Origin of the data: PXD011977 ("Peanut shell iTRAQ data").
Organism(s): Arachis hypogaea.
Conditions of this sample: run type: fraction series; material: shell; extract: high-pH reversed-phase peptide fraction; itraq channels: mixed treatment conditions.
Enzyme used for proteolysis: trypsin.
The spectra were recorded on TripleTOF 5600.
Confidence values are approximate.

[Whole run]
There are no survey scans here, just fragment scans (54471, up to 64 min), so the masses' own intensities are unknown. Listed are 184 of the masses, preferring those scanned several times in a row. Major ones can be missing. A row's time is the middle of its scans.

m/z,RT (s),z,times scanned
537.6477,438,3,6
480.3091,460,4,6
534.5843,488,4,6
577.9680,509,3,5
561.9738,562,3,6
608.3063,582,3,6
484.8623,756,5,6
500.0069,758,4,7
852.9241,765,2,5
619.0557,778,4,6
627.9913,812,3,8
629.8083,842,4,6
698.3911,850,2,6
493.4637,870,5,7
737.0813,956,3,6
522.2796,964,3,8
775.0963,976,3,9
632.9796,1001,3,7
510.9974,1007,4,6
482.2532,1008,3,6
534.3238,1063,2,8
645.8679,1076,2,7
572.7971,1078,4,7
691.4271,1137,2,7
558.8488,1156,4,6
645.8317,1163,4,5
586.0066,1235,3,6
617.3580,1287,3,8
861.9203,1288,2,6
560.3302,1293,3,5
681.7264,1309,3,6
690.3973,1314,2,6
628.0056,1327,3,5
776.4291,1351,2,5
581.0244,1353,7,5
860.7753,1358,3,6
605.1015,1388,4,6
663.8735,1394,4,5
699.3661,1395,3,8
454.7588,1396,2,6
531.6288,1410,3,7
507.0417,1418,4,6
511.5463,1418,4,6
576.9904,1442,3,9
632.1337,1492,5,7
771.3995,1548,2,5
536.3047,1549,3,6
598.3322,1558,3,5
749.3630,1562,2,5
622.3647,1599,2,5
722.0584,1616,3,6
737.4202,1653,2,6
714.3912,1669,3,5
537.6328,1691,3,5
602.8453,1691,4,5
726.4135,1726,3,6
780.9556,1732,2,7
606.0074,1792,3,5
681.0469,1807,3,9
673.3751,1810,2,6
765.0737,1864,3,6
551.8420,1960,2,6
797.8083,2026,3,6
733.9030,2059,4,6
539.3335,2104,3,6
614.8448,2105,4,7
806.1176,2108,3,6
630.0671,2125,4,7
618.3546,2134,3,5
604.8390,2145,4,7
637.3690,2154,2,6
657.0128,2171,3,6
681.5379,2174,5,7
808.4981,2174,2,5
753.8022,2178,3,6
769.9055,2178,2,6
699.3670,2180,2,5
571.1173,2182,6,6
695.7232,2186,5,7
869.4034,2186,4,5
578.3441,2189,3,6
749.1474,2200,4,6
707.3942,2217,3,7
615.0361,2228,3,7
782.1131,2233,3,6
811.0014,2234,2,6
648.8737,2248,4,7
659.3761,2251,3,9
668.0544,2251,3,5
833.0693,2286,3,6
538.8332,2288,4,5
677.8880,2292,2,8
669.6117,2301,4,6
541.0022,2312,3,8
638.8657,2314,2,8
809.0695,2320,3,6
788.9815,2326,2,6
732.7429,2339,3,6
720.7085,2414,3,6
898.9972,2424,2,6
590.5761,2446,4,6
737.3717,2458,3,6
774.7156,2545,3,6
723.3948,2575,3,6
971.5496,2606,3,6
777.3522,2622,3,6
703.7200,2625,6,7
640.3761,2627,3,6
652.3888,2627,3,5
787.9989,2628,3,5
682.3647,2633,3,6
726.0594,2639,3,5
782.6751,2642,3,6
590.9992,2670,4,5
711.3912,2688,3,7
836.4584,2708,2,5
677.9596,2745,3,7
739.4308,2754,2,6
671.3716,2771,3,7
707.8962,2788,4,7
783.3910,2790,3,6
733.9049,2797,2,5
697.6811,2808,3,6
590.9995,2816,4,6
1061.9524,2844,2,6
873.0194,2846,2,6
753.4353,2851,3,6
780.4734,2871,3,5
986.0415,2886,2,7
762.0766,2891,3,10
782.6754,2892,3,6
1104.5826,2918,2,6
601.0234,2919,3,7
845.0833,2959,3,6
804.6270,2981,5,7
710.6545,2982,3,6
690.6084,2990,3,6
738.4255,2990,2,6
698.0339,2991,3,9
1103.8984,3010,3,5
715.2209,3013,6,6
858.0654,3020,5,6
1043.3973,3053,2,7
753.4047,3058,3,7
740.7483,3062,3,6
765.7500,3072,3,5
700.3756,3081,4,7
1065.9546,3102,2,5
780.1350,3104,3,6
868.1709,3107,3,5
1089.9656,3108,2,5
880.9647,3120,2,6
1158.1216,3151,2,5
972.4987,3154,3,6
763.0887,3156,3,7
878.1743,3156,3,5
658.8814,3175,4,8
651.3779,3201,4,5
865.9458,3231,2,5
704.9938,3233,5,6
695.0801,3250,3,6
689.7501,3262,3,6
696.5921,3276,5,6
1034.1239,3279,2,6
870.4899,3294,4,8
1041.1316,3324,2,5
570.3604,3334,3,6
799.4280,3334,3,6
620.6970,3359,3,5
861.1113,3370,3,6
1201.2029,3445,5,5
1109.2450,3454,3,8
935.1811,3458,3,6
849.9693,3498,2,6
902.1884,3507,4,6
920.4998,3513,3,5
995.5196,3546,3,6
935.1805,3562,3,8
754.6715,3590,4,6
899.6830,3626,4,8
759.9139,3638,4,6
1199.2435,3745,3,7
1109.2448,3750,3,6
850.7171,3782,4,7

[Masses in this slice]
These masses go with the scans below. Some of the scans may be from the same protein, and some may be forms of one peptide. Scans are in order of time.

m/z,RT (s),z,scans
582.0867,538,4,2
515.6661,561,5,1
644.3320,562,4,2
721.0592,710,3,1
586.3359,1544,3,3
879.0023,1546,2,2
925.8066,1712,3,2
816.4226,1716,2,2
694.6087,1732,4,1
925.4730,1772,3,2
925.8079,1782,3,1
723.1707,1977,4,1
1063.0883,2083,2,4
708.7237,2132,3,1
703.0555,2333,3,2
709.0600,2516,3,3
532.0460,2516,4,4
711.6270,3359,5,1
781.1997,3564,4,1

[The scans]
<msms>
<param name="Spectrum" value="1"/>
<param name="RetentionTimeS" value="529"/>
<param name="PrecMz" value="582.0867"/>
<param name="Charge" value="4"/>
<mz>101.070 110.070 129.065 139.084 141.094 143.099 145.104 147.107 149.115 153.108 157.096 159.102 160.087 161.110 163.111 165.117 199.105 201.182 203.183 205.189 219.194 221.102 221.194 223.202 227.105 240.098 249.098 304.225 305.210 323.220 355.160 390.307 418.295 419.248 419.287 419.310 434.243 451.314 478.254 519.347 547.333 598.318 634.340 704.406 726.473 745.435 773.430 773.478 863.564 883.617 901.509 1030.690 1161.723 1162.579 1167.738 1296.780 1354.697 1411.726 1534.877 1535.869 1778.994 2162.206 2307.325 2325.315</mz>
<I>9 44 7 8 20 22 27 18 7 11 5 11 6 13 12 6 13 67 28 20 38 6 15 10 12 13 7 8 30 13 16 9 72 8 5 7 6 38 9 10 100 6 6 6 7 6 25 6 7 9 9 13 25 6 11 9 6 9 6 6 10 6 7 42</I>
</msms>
Possible peptides:
- (itraq8)-LEPEQQEHFK(itraq8)K(itraq8) (0.99)
Labelled peaks: y1 +K(itraq8) 451.314, y2 +K(itraq8) 883.617, y3 +F 1030.690, y4 +H 1167.738, y5 +E 1296.780, y9 1778.994, b1 +(itraq8)-L 418.295, b2 +E 547.333, b4 +PE 773.430, y6-17^2+ 704.406, y7-18 1534.877, y7-17 1535.869, a1 390.307, a2 519.347, a4 745.435, precursor 2325.315, PEQ internal 355.160, immonium Q 101.070, immonium H 110.070, intact tag 305.210

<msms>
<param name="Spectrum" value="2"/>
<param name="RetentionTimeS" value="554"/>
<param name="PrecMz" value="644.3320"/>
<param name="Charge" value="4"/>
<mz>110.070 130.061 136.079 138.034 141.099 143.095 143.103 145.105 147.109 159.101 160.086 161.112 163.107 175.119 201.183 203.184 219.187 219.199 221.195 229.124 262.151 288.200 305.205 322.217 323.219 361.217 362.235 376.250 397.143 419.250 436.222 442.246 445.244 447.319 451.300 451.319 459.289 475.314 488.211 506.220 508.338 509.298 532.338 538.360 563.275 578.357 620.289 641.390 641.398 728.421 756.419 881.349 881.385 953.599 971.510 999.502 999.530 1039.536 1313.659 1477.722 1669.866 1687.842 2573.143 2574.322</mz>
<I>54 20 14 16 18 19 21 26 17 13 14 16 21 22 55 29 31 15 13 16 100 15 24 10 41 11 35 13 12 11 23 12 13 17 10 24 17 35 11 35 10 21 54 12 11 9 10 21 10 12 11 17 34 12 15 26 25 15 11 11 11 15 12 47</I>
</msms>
Possible peptides:
- (itraq8)-GIGHSDQVYK(itraq8)PYDEN(deam)SR (0.99)
Labelled peaks: y1 +R 175.119, y2 +S 262.151, y4 +EN(deam) 506.220, y7 +PYD 881.349, y8 +K(itraq8) 1313.659, b1 +(itraq8)-G 362.235, b2 +I 475.314, b3 +G 532.338, b5 +HS 756.419, b7 +DQ 999.530, y4-18 488.211, a2 447.319, GHSD internal 397.143, immonium H 110.070, immonium Y 136.079

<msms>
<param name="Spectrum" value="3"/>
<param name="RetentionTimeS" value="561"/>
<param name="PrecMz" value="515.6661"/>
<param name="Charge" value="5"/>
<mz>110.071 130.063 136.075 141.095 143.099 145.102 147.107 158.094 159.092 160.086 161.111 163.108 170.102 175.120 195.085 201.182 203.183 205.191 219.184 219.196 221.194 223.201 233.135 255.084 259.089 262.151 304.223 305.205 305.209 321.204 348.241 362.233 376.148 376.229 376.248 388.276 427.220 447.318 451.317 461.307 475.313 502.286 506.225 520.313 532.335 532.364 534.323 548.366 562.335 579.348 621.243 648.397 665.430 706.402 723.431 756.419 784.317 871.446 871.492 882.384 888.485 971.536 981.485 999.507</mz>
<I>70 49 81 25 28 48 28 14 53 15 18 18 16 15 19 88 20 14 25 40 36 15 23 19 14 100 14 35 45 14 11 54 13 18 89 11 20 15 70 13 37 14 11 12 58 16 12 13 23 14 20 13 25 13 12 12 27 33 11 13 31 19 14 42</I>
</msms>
The same neutral mass as scan 2, at another charge and at about the same time. Shared peaks include scan 2's b1, b2, b3, b5, y1, y2 and y4.
Possible peptides:
- (itraq8)-GIGHSDQVYK(itraq8)PYDEN(deam)SR (0.98)
Labelled peaks: y1 +R 175.120, y2 +S 262.151, y4 +EN(deam) 506.225, y5 +D 621.243, y6 +Y 784.317, b1 +(itraq8)-G 362.233, b2 +I 475.313, b3 +G 532.335, b5 +HS 756.419, b6 +D 871.446, b7 +Q 999.507, y1-17 158.094, b6-18^2+ 427.220, b7-18 981.485, a2 447.318, PYD internal 376.148, immonium H 110.071, immonium Y 136.075, intact tag 305.209

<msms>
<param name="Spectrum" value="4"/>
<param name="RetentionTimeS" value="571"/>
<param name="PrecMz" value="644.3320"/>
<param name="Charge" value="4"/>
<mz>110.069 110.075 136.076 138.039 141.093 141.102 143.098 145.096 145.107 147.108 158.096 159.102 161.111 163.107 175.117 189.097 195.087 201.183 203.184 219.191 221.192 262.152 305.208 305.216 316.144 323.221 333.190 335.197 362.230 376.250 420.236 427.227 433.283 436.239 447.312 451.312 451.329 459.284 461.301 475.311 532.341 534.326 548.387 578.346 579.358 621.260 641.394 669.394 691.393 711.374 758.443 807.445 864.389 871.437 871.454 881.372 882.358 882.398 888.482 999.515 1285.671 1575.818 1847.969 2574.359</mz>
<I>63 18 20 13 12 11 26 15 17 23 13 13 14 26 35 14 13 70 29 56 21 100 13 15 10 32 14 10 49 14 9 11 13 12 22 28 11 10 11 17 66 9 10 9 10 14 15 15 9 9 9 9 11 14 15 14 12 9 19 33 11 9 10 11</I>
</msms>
The same precursor as scan 2 and at about the same time. The peaks in common include that scan's b1, b2, b3, b7, y1 and y2.
Possible peptides:
- (itraq8)-GIGHSDQVYK(itraq8)PYDEN(deam)SR (0.98)
Labelled peaks: y1 +R 175.117, y2 +S 262.152, y5 +DEN(deam) 621.260, y7 +PY 881.372, y10 +VYK(itraq8) 1575.818, b1 +(itraq8)-G 362.230, b2 +I 475.311, b3 +G 532.341, b4 +H 669.394, b4^2+ 335.197, b6 +SD 871.454, b6^2+ 436.239, b7 +Q 999.515, b6-18^2+ 427.227, immonium H 110.069, immonium Y 136.076

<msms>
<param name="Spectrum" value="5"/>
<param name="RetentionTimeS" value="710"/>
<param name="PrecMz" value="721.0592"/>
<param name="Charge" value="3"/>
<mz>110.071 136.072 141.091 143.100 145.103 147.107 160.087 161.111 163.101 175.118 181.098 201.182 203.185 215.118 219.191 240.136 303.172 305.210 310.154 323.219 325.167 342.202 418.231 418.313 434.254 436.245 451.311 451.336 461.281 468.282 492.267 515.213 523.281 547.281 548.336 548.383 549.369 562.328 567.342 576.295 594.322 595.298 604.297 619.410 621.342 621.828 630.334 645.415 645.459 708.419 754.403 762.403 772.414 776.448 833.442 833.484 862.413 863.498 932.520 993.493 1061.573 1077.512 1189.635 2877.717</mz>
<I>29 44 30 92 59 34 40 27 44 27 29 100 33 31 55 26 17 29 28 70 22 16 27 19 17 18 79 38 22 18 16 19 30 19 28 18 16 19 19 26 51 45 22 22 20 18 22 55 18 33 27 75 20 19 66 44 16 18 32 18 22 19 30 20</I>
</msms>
Possible peptides:
- (itraq8)-MSAPAAVEQPTEPPK(itraq8) (0.99)
Labelled peaks: y1 +K(itraq8) 451.311, y3 +PP 645.415, y3^2+ 323.219, b1 +(itraq8)-M 436.245, b2 +S 523.281, b3 +A 594.322, b5 +PA 762.403, b6 +A 833.442, b7 +V 932.520, b8 +E 1061.573, b9 +Q 1189.635, intact tag 305.210

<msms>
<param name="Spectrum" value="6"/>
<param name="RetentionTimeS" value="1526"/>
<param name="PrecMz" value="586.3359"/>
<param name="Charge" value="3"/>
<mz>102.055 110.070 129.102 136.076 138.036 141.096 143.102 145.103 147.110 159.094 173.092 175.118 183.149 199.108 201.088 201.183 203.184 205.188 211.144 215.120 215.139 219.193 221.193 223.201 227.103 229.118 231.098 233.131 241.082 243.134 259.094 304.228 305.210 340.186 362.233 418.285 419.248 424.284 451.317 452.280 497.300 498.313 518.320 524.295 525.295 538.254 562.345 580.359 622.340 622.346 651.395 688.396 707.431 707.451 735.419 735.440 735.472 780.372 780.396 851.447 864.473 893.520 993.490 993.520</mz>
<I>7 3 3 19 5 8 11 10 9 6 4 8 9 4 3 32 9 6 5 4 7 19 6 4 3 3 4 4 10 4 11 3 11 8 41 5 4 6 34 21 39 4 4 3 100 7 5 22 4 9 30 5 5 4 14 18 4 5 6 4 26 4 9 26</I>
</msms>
Possible peptides:
- (itraq8)-GYPIEELAEK(itraq8) (0.99)
Labelled peaks: y1 +K(itraq8) 451.317, y2 +E 580.359, y3 +A 651.395, y5 +EL 893.520, b1 +(itraq8)-G 362.233, b2 +Y 525.295, b3 +P 622.346, b5 +IE 864.473, b6 +E 993.520, y2-18 562.345, a2 497.300, AE-28 internal 173.092, PI-28 internal 183.149, AE internal 201.088, PI internal 211.144, IE-28 internal 215.139, IE internal 243.134, PIE internal 340.186, immonium E 102.055, immonium Y 136.076, intact tag 305.210

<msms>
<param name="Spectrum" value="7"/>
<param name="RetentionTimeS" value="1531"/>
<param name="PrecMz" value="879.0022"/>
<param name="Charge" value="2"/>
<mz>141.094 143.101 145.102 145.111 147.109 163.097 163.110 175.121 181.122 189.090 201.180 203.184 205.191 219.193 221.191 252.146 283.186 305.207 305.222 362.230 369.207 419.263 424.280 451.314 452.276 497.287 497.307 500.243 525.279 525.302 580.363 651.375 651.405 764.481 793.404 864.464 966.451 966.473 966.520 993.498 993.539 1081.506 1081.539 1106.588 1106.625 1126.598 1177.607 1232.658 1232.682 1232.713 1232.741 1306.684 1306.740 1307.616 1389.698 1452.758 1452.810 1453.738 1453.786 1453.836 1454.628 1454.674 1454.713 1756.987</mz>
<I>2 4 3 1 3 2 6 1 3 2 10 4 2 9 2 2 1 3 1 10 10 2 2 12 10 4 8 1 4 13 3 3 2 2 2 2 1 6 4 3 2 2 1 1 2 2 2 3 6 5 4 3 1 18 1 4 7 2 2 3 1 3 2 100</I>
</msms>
The same neutral mass as scan 6, at another charge and at about the same time. The peaks in common include that scan's b1, b2, b5, b6, y1, y2 and y3.
Possible peptides:
- (itraq8)-GYPIEELAEK(itraq8) (0.99)
Labelled peaks: y1 +K(itraq8) 451.314, y2 +E 580.363, y3 +A 651.405, y4 +L 764.481, y8 1232.713, b1 +(itraq8)-G 362.230, b2 +Y 525.302, b5 +PIE 864.464, b6 +E 993.539, b7 +L 1106.588, b9 +AE 1306.684, a2 497.307, precursor 1756.987

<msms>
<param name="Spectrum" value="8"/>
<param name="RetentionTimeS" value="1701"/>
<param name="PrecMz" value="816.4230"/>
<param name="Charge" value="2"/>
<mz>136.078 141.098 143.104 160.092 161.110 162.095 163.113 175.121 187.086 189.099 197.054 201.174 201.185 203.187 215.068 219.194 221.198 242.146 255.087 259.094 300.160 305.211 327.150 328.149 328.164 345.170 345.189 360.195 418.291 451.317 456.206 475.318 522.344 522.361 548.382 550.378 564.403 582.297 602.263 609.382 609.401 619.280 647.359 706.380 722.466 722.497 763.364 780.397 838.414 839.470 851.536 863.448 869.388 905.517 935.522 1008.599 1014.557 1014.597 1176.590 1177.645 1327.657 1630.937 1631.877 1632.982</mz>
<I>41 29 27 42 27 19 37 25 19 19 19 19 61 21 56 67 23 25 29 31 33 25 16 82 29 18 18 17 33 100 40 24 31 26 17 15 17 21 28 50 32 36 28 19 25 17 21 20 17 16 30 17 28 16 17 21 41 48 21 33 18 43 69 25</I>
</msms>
Possible peptides: no peptide assigned

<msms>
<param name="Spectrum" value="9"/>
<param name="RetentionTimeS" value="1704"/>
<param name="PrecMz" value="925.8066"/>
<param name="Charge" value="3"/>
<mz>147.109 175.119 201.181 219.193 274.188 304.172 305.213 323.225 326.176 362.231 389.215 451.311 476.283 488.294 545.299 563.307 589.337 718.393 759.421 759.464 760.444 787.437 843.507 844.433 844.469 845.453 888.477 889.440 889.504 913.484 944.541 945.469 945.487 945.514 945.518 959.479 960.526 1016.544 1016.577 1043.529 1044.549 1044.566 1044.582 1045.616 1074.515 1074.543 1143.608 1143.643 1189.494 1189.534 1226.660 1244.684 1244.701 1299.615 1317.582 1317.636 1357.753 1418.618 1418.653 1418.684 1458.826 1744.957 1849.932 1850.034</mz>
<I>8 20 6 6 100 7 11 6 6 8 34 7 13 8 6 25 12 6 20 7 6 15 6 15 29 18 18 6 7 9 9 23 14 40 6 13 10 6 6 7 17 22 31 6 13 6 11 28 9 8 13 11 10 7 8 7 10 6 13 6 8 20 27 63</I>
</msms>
Possible peptides:
- (itraq8)-GNSPVEGVVTLTQDDN(deam)GPTTVN(deam)VR (0.98)
Labelled peaks: y1 +R 175.119, y2 +V 274.188, y3 +N(deam) 389.215, y5 +TV 589.337, y7 +PT 787.437, y8 +G 844.469, y9 +N(deam) 959.479, y10 +D 1074.515, y11 +D 1189.534, y12 +Q 1317.582, y13 +T 1418.653, b1 +(itraq8)-G 362.231, b2 +N 476.283, b3 +S 563.307, b5 +PV 759.421, b6 +E 888.477, b7 +G 945.487, b8 +V 1044.566, b9 +V 1143.643, b10 +T 1244.684, b11 +L 1357.753, b12 +T 1458.826, b3-18 545.299, b10-18 1226.660, a8 1016.577, intact tag 305.213

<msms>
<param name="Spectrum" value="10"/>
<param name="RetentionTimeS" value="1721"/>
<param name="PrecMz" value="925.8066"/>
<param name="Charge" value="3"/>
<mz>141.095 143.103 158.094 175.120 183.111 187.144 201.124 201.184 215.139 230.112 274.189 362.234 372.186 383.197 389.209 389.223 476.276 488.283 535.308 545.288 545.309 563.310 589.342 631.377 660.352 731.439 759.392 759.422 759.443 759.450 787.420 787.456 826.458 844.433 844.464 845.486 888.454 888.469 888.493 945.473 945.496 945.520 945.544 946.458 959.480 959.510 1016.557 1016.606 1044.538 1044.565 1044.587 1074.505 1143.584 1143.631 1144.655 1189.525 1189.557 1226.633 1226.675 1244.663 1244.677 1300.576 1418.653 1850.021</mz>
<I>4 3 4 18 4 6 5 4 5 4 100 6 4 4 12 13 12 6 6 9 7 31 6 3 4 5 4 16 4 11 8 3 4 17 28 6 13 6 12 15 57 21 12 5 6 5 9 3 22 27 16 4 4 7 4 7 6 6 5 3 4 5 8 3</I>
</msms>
Same precursor as scan 9 and at about the same time. Shared peaks include scan 9's y3, y5, y7, y8, y9, y10, y11 and y13.
Possible peptides:
- (itraq8)-GNSPVEGVVTLTQDDN(deam)GPTTVN(deam)VR (0.99)
Labelled peaks: y1 +R 175.120, y2 +V 274.189, y3 +N(deam) 389.209, y4 +V 488.283, y5 +T 589.342, y7 +PT 787.420, y8 +G 844.464, y9 +N(deam) 959.480, y10 +D 1074.505, y11 +D 1189.525, y13 +TQ 1418.653, b1 +(itraq8)-G 362.234, b2 +N 476.276, b3 +S 563.310, b4 +P 660.352, b5 +V 759.422, b6 +E 888.469, b7 +G 945.496, b8 +V 1044.565, b9 +V 1143.631, b10 +T 1244.677, y1-17 158.094, y3-17 372.186, y8-18 826.458, y12-17 1300.576, b3-18 545.309, b10-18 1226.675, a3 535.308, a5 731.439, VT-18 internal 183.111, TL-28 internal 187.144, VT internal 201.124, TL internal 215.139, TQ internal 230.112

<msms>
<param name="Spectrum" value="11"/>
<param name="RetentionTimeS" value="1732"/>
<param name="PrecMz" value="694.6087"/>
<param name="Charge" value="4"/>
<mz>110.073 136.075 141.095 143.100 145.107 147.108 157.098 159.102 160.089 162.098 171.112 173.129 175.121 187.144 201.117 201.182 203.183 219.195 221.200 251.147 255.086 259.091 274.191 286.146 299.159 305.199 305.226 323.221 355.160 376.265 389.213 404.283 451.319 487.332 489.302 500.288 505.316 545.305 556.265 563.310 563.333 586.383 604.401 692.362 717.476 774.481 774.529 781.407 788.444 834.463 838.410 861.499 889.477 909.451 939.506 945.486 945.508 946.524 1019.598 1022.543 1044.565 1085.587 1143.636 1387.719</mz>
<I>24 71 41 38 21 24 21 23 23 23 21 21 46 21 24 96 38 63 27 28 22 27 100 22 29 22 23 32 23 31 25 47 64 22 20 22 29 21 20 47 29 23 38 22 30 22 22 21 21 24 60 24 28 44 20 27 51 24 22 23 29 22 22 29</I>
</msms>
Possible peptides:
- (itraq8)-GNSPVEGVVTLTQDDNGPTTVN(deam)VR picked at isotope +1 (0.45)
- (itraq8)-GNSPVEGVVTLTQDDN(deam)GPTTVN(deam)VR (0.20)
Either deamidation, or the instrument picked a heavier isotope.
Labelled peaks (best match): y1 +R 175.121, y2 +V 274.191, y3 +N(deam) 389.213, b3 +(itraq8)-GNS 563.310, b7 945.486, b8 +V 1044.565, b9 +V 1143.636, b3-18 545.305, precursor^2+ 1387.719

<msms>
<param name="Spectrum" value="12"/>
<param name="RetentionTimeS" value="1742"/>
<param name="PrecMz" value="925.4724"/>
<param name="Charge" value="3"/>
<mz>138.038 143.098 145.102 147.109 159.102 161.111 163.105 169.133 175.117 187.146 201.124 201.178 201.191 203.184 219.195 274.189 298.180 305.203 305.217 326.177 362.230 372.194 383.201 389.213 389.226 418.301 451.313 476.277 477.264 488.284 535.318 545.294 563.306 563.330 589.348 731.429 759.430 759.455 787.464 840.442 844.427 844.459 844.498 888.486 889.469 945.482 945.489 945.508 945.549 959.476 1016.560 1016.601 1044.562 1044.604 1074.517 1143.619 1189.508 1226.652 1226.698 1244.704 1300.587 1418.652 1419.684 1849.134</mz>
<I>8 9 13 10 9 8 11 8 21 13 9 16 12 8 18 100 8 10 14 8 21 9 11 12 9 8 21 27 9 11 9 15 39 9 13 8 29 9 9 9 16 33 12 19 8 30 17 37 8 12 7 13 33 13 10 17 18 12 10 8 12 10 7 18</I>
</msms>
Relative to scan 9, this peptide measures about 1.00 Da lighter. Recurring here: that scan's b6, b7, b8, b9, y1, y2, y3 and y8.
Possible peptides:
- (itraq8)-GNSPVEGVVTLTQDDNGPTTVN(deam)VR (0.98)
Labelled peaks: y1 +R 175.117, y2 +V 274.189, y3 +N(deam) 389.213, y4 +V 488.284, y8 844.459, b1 +(itraq8)-G 362.230, b2 +N 476.277, b3 +S 563.306, b5 +PV 759.430, b6 +E 888.486, b7 +G 945.489, b8 +V 1044.562, b9 +V 1143.619, y3-17 372.194, b3-18 545.294, b10-18 1226.652, a3 535.318, a8 1016.560, VT internal 201.124

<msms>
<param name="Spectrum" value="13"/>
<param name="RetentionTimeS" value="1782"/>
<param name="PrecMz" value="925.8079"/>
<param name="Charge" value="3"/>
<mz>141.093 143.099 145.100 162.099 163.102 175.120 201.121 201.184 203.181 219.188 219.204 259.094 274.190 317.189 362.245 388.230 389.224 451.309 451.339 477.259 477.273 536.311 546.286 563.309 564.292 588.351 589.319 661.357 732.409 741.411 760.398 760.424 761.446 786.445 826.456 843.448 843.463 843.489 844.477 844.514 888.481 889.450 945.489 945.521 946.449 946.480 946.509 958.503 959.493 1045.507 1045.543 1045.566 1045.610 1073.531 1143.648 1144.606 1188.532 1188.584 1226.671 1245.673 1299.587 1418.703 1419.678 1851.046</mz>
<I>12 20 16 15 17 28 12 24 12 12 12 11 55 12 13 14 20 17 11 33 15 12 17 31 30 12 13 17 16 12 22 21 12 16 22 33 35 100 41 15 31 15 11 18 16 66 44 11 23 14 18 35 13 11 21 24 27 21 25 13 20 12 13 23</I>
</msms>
Against scan 12, this peptide measures about 1.01 Da heavier. Shared peaks include that scan's y1 and y2. Moved by the same mass: scan 12's b5 to 760.424, b7 to 946.480, b9 to 1144.606.
Possible peptides:
- (itraq8)-GN(deam)SPVEGVVTLTQDDN(deam)GPTTVNVR (0.98)
Labelled peaks: y1 +R 175.120, y2 +V 274.190, y3 +N 388.230, y5 +TV 588.351, y7 +PT 786.445, y8 +G 843.463, y9 +N(deam) 958.503, y10 +D 1073.531, y11 +D 1188.532, b2 +(itraq8)-GN(deam) 477.259, b3 +S 564.292, b4 +P 661.357, b5 +V 760.424, b6 +E 889.450, b7 +G 946.480, b8 +V 1045.543, b9 +V 1144.606, b10 +T 1245.673, y8-17 826.456, y12-17 1299.587, b3-18 546.286

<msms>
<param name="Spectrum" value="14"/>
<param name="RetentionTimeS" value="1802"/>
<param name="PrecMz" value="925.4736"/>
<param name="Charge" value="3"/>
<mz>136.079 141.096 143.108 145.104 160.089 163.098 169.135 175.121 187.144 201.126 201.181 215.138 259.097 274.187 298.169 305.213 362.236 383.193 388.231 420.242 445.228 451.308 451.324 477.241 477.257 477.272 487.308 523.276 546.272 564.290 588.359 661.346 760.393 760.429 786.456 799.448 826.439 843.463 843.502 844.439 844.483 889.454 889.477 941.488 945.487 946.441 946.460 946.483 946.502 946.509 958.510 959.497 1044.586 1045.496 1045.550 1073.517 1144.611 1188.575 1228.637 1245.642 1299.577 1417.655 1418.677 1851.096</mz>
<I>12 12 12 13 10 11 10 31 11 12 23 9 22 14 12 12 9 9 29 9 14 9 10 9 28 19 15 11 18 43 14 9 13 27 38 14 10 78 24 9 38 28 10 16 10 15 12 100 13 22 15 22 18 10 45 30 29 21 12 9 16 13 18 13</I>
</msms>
The same precursor as scan 12. A modification may sit on another residue here, which would move the fragments between the two sites. The peaks in common include scan 12's b1, y1 and y2.
Possible peptides:
- (itraq8)-GN(deam)SPVEGVVTLTQDDNGPTTVNVR (0.98)
Labelled peaks: y1 +R 175.121, y2 +V 274.187, y3 +N 388.231, y4 +V 487.308, y7 +PTT 786.456, y8 +G 843.463, b1 +(itraq8)-G 362.236, b2 +N(deam) 477.257, b3 +S 564.290, b4 +P 661.346, b5 +V 760.429, b6 +E 889.454, b7 +G 946.483, b8 +V 1045.550, b9 +V 1144.611, b10 +T 1245.642, y8-17 826.439, b3-18 546.272, b10-17 1228.637, TL-28 internal 187.144, TL internal 215.138, PVEG internal 383.193, intact tag 305.213

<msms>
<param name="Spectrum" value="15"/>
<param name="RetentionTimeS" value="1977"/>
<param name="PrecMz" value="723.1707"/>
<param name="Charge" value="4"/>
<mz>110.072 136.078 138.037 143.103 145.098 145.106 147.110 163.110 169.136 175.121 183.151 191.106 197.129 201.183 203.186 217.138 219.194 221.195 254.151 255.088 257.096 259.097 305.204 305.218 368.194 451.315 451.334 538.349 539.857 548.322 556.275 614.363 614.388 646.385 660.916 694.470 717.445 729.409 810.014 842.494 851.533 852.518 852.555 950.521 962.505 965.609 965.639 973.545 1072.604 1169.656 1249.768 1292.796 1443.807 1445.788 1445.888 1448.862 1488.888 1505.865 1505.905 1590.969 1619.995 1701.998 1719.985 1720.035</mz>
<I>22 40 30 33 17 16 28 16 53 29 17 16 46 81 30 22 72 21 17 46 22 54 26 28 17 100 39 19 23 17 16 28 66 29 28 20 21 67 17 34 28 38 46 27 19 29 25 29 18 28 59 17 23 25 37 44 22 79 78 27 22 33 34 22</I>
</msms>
Possible peptides:
- (itraq8)-K(itraq8)DLIGNAQGLTPVMLDYK(itraq8) picked at isotope +1 (0.98)
Labelled peaks: y1 +K(itraq8) 451.315, y2 +Y 614.388, y3 +D 729.409, y4 +L 842.494, y5 +M 973.545, y6 +V 1072.604, y7 +P 1169.656, b2 +(itraq8)-K(itraq8)D 852.555, b3 +L 965.639, b4^2+ +I 539.857, b6 +GN 1249.768, b7^2+ +A 660.916, b8 +Q 1448.862, b9 +G 1505.905, b11 +LT 1720.035, b9-17 1488.888, b11-18 1701.998, immonium Y 136.078

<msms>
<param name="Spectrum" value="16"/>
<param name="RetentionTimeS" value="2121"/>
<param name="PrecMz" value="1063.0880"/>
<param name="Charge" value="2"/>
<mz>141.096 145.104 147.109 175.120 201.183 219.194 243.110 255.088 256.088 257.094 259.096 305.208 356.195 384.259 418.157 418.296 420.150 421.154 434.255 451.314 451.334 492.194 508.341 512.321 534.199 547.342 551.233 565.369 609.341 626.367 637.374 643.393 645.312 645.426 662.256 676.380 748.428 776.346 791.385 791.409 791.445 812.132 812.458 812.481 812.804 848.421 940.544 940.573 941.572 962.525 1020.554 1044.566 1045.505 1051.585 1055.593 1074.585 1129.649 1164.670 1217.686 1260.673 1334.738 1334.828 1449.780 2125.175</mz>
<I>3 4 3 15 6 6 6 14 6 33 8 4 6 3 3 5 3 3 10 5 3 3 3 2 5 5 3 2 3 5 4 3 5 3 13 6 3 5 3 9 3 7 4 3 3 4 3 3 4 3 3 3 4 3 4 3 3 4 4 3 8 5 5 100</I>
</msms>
Possible peptides:
- (itraq8)-EIEN(deam)GILWEVEGK(itraq8) (0.99)
Labelled peaks: y1 +K(itraq8) 451.314, y2 +G 508.341, y3 +E 637.374, y6 +WEV 1051.585, y7 +L 1164.670, y9 +GI 1334.738, y10 +N(deam) 1449.780, b1 +(itraq8)-E 434.255, b2 +I 547.342, b3 +E 676.380, b4 +N(deam) 791.409, b5 +G 848.421, b7 +IL 1074.585, b8 +W 1260.673

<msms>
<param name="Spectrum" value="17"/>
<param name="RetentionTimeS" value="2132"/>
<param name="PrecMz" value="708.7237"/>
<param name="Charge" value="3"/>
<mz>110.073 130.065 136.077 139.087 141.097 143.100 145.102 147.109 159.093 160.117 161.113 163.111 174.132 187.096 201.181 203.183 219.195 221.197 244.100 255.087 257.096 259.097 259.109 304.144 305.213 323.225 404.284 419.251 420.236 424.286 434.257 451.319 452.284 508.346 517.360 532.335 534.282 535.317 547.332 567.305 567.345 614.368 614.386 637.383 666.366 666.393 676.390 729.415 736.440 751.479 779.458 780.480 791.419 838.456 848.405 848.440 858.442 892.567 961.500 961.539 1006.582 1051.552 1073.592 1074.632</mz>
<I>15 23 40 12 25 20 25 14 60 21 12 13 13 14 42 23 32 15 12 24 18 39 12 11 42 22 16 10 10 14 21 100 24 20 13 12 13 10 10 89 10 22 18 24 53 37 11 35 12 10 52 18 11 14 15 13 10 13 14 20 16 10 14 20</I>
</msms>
Compared with scan 16, this peptide measures about 1.01 Da lighter. The peaks in common include that scan's b1, b2, b3, y1, y2 and y3.
Possible peptides:
- (itraq8)-EIENGILWEVEGK(itraq8) (0.90)
Labelled peaks: y1 +K(itraq8) 451.319, y2 +G 508.346, y3 +E 637.383, y4 +V 736.440, y6 +WE 1051.552, b1 +(itraq8)-E 434.257, b2 +I 547.332, b3 +E 676.390, immonium W 159.093, intact tag 305.213

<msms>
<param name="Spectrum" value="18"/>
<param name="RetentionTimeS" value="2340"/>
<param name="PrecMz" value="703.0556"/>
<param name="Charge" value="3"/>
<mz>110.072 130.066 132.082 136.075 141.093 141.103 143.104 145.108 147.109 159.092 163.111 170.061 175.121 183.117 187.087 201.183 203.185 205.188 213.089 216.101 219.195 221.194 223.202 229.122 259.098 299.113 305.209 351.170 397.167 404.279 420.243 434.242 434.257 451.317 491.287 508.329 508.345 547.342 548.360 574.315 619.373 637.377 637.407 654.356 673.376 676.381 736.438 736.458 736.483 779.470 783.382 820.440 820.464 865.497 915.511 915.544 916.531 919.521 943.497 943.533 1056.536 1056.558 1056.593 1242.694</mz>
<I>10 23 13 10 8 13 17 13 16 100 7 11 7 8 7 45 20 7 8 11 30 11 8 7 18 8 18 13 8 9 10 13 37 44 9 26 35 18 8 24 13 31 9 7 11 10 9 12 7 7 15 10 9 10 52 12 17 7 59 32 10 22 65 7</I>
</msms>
Compared with scan 17, this peptide measures about 17.00 Da lighter. Shared peaks include that scan's b1, b2, b3, y1, y2 and y3.
Possible peptides:
- (itraq8)-EIEN(-nh3)GILWEVEGK(itraq8) (0.70)
Labelled peaks: y1 +K(itraq8) 451.317, y2 +G 508.345, y3 +E 637.377, y4 +V 736.458, y5 +E 865.497, b1 +(itraq8)-E 434.257, b2 +I 547.342, b3 +E 676.381, b6 +N(-nh3)GI 943.497, b7 +L 1056.593, y3-18 619.373, y7-17^2+ 574.315, a6 915.511, immonium W 159.092

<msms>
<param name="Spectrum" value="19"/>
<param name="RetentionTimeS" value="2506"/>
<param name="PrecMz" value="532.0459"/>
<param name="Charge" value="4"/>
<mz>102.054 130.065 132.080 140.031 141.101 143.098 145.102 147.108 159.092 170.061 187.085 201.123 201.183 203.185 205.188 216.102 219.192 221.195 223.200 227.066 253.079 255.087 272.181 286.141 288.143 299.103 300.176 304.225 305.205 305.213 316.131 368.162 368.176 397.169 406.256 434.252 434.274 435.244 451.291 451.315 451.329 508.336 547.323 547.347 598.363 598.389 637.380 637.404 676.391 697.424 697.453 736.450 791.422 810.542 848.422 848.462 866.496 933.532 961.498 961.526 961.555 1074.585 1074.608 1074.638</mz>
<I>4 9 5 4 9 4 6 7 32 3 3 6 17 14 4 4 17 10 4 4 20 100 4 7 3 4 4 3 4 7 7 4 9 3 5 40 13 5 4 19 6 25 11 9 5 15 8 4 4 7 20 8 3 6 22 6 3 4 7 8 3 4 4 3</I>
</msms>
Same neutral mass as scan 16, at another charge, but 6 min later. Shared peaks include scan 16's b2, b3, b4, b5, b7, y1, y2 and y3.
Possible peptides:
- (itraq8)-EIEN(deam)GILWEVEGK(itraq8) (0.98)
Labelled peaks: y1 +K(itraq8) 451.315, y2 +G 508.336, y3 +E 637.380, y4 +V 736.450, b1 +(itraq8)-E 434.252, b2 +I 547.347, b3 +E 676.391, b4 +N(deam) 791.422, b5 +G 848.422, b6 +I 961.526, b7 +L 1074.608, y5-17 848.462, a1 406.256, N(deam)GI internal 286.141, immonium E 102.054, immonium W 159.092, intact tag 305.213

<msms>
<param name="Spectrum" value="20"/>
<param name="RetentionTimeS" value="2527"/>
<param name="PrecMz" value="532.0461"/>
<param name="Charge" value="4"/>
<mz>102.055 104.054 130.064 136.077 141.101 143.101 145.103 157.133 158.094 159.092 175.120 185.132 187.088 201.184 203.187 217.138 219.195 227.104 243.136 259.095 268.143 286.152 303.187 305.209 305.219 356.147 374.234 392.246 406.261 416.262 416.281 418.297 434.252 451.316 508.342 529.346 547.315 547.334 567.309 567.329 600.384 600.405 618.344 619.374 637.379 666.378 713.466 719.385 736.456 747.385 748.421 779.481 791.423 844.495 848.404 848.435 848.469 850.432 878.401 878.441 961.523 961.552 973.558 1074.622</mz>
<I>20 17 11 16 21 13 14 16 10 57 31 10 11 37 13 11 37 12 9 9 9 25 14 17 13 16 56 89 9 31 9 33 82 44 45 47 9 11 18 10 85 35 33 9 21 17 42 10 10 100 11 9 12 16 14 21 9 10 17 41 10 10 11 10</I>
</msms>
The same precursor as scan 19 and at about the same time. The peaks in common include that scan's b2, b4, b5, b6, y1, y2, y3 and y4.
Possible peptides:
- (itraq8)-EIEN(deam)GILWEVEGK(itraq8) (0.98)
Labelled peaks: y1 +K(itraq8) 451.316, y2 +G 508.342, y3 +E 637.379, y4 +V 736.456, b1 +(itraq8)-E 434.252, b2 +I 547.334, b4 +EN(deam) 791.423, b5 +G 848.435, b6 +I 961.523, y3-18 619.374, y5-17 848.469, a1 406.261, immonium E 102.055, immonium W 159.092

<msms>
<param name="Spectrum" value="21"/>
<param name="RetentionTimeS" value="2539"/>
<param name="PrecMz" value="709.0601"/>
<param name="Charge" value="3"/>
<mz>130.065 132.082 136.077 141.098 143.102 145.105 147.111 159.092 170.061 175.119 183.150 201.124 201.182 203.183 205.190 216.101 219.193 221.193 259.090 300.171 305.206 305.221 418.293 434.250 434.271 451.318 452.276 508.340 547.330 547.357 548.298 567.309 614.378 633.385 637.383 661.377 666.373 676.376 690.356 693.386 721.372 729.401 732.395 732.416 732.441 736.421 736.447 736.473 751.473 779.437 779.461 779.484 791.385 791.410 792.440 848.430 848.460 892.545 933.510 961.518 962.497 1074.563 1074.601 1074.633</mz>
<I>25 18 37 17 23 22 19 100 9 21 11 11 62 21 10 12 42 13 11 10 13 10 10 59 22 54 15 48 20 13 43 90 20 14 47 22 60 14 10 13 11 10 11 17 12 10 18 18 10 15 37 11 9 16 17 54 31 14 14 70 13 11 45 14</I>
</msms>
The same neutral mass as scan 16, in a different charge state, but 7 min later. Shared peaks include that scan's b2, b3, b4, b5, b7, y1, y2 and y3.
Possible peptides:
- (itraq8)-EIEN(deam)GILWEVEGK(itraq8) (0.99)
Labelled peaks: y1 +K(itraq8) 451.318, y2 +G 508.340, y3 +E 637.383, y4 +V 736.447, b1 +(itraq8)-E 434.250, b2 +I 547.330, b3 +E 676.376, b4 +N(deam) 791.410, b5 +G 848.430, b6 +I 961.518, b7 +L 1074.601, y5-17 848.460, immonium W 159.092

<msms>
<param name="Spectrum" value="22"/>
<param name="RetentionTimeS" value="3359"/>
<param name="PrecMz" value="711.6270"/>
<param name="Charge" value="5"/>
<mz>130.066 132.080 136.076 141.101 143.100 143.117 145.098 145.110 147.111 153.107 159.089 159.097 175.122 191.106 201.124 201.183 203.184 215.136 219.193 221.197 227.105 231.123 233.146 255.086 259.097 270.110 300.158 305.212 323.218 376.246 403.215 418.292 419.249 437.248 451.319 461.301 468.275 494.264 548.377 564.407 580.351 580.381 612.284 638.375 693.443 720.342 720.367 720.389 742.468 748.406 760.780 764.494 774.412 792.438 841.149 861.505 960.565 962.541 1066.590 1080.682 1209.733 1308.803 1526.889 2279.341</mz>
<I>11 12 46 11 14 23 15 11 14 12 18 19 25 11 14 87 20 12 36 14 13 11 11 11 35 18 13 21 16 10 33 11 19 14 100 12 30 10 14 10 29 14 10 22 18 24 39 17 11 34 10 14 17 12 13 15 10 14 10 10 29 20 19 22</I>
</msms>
Possible peptides:
- (itraq8)-K(itraq8)LTEEVFAITGRDPLIEVAVALEK(itraq8) (0.85)
Labelled peaks: y1 +K(itraq8) 451.319, y2 +E 580.351, y3 +L 693.443, y4 +A 764.494, b4 1080.682, b5 +E 1209.733, b6 +V 1308.803, b8 +FA 1526.889, b15 2279.341, b17^3+ +IE 841.149, intact tag 305.212

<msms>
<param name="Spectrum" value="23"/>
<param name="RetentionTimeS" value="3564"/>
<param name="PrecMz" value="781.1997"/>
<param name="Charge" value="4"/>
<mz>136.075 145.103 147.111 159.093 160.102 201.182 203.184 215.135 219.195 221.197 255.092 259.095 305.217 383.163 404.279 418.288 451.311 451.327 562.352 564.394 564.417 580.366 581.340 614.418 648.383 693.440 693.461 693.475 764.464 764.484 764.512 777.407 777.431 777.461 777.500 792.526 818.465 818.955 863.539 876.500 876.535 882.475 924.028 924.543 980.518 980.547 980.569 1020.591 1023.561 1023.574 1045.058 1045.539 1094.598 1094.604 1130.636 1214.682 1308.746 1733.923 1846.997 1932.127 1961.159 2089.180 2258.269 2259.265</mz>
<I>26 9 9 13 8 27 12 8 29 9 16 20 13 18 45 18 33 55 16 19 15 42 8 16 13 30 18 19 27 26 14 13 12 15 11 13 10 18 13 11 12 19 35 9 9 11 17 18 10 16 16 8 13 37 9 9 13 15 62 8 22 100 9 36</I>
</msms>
Compared with scan 22, the neutral mass is about 432.33 Da lighter. The peaks in common include scan 22's y1, y3 and y4. Shifted by that mass: that scan's b15 to 1846.997 (b14 here).
Possible peptides:
- (itraq8)-LTEEVFAITGRDPLIEVAVALEK(itraq8) (0.99)
Labelled peaks: y1 +K(itraq8) 451.311, y2 +E 580.366, y3 +L 693.440, y4 +A 764.484, y5 +V 863.539, b3 +(itraq8)-LTE 648.383, b4 +E 777.431, b5 +V 876.500, b6 +F 1023.561, b7 +A 1094.604, b9 +IT 1308.746, b12^2+ +GRD 818.955, b13 +P 1733.923, b14 +L 1846.997, b14^2+ 924.028, b15^2+ +I 980.547, b16 +E 2089.180, b16^2+ 1045.058, b18 +VA 2259.265, y2-18 562.352, EE internal 259.095

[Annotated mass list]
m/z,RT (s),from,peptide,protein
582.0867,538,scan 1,(itraq8)-LEPEQQEHFK(itraq8)K(itraq8),Translationally-controlled tumor protein homolog (A0A6B9VAY7)
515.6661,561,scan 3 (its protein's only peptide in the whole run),(itraq8)-GIGHSDQVYK(itraq8)PYDEN(deam)SR,Alpha/beta hydrolase fold-3 domain-containing protein (A0A444X1S9) (rests on one peptide)
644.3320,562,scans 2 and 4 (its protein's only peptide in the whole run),(itraq8)-GIGHSDQVYK(itraq8)PYDEN(deam)SR,Alpha/beta hydrolase fold-3 domain-containing protein (A0A444X1S9) (rests on one peptide)
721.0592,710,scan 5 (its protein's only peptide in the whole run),(itraq8)-MSAPAAVEQPTEPPK(itraq8),H15 domain-containing protein (A0A444ZUD5) (rests on one peptide)
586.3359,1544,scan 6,(itraq8)-GYPIEELAEK(itraq8),Citrate synthase (A0A445C3L9)
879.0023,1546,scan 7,(itraq8)-GYPIEELAEK(itraq8),Citrate synthase (A0A445C3L9)
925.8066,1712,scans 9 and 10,(itraq8)-GNSPVEGVVTLTQDDN(deam)GPTTVN(deam)VR,Superoxide dismutase [Cu-Zn] (A0A445E4U2)
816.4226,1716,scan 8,unknown,-
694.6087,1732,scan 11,(itraq8)-GNSPVEGVVTLTQDDNGPTTVN(deam)VR picked at isotope +1 (only a guess),"Superoxide dismutase [Cu-Zn] (A0A445E4U2), if the peptide is right"
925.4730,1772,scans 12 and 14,(itraq8)-GN(deam)SPVEGVVTLTQDDNGPTTVNVR,Superoxide dismutase [Cu-Zn] (A0A445E4U2)
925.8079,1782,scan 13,(itraq8)-GN(deam)SPVEGVVTLTQDDN(deam)GPTTVNVR,Superoxide dismutase [Cu-Zn] (A0A445E4U2)
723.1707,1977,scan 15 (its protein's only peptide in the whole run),(itraq8)-K(itraq8)DLIGNAQGLTPVMLDYK(itraq8) picked at isotope +1,Phosphoserine aminotransferase (A0A444WUY4) (rests on one peptide)
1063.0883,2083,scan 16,(itraq8)-EIEN(deam)GILWEVEGK(itraq8),Translationally-controlled tumor protein homolog (A0A6B9VAY7)
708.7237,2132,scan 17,(itraq8)-EIENGILWEVEGK(itraq8),Translationally-controlled tumor protein homolog (A0A6B9VAY7)
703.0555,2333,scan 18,(itraq8)-EIEN(-nh3)GILWEVEGK(itraq8) (uncertain),"Translationally-controlled tumor protein homolog (A0A6B9VAY7), if the peptide is right"
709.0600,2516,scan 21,(itraq8)-EIEN(deam)GILWEVEGK(itraq8),Translationally-controlled tumor protein homolog (A0A6B9VAY7)
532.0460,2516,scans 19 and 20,(itraq8)-EIEN(deam)GILWEVEGK(itraq8),Translationally-controlled tumor protein homolog (A0A6B9VAY7)
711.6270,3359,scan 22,(itraq8)-K(itraq8)LTEEVFAITGRDPLIEVAVALEK(itraq8),Citrate synthase (A0A445C3L9)
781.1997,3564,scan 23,(itraq8)-LTEEVFAITGRDPLIEVAVALEK(itraq8),Citrate synthase (A0A445C3L9)

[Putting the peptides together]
- Scans 1, 16, 17, 19, 20 and 21: 2 peptides of Translationally-controlled tumor protein homolog (DS421_19g652280, A0A6B9VAY7). These scans cover residues 109-121 and 189-199 of its 255 residues. Scan 18 may belong here too.
- Scans 6, 7, 22 and 23: 3 peptides of Citrate synthase (Ahy_A07g031372, A0A445C3L9). These scans cover residues 123-132 and 421-444 of its 554 residues.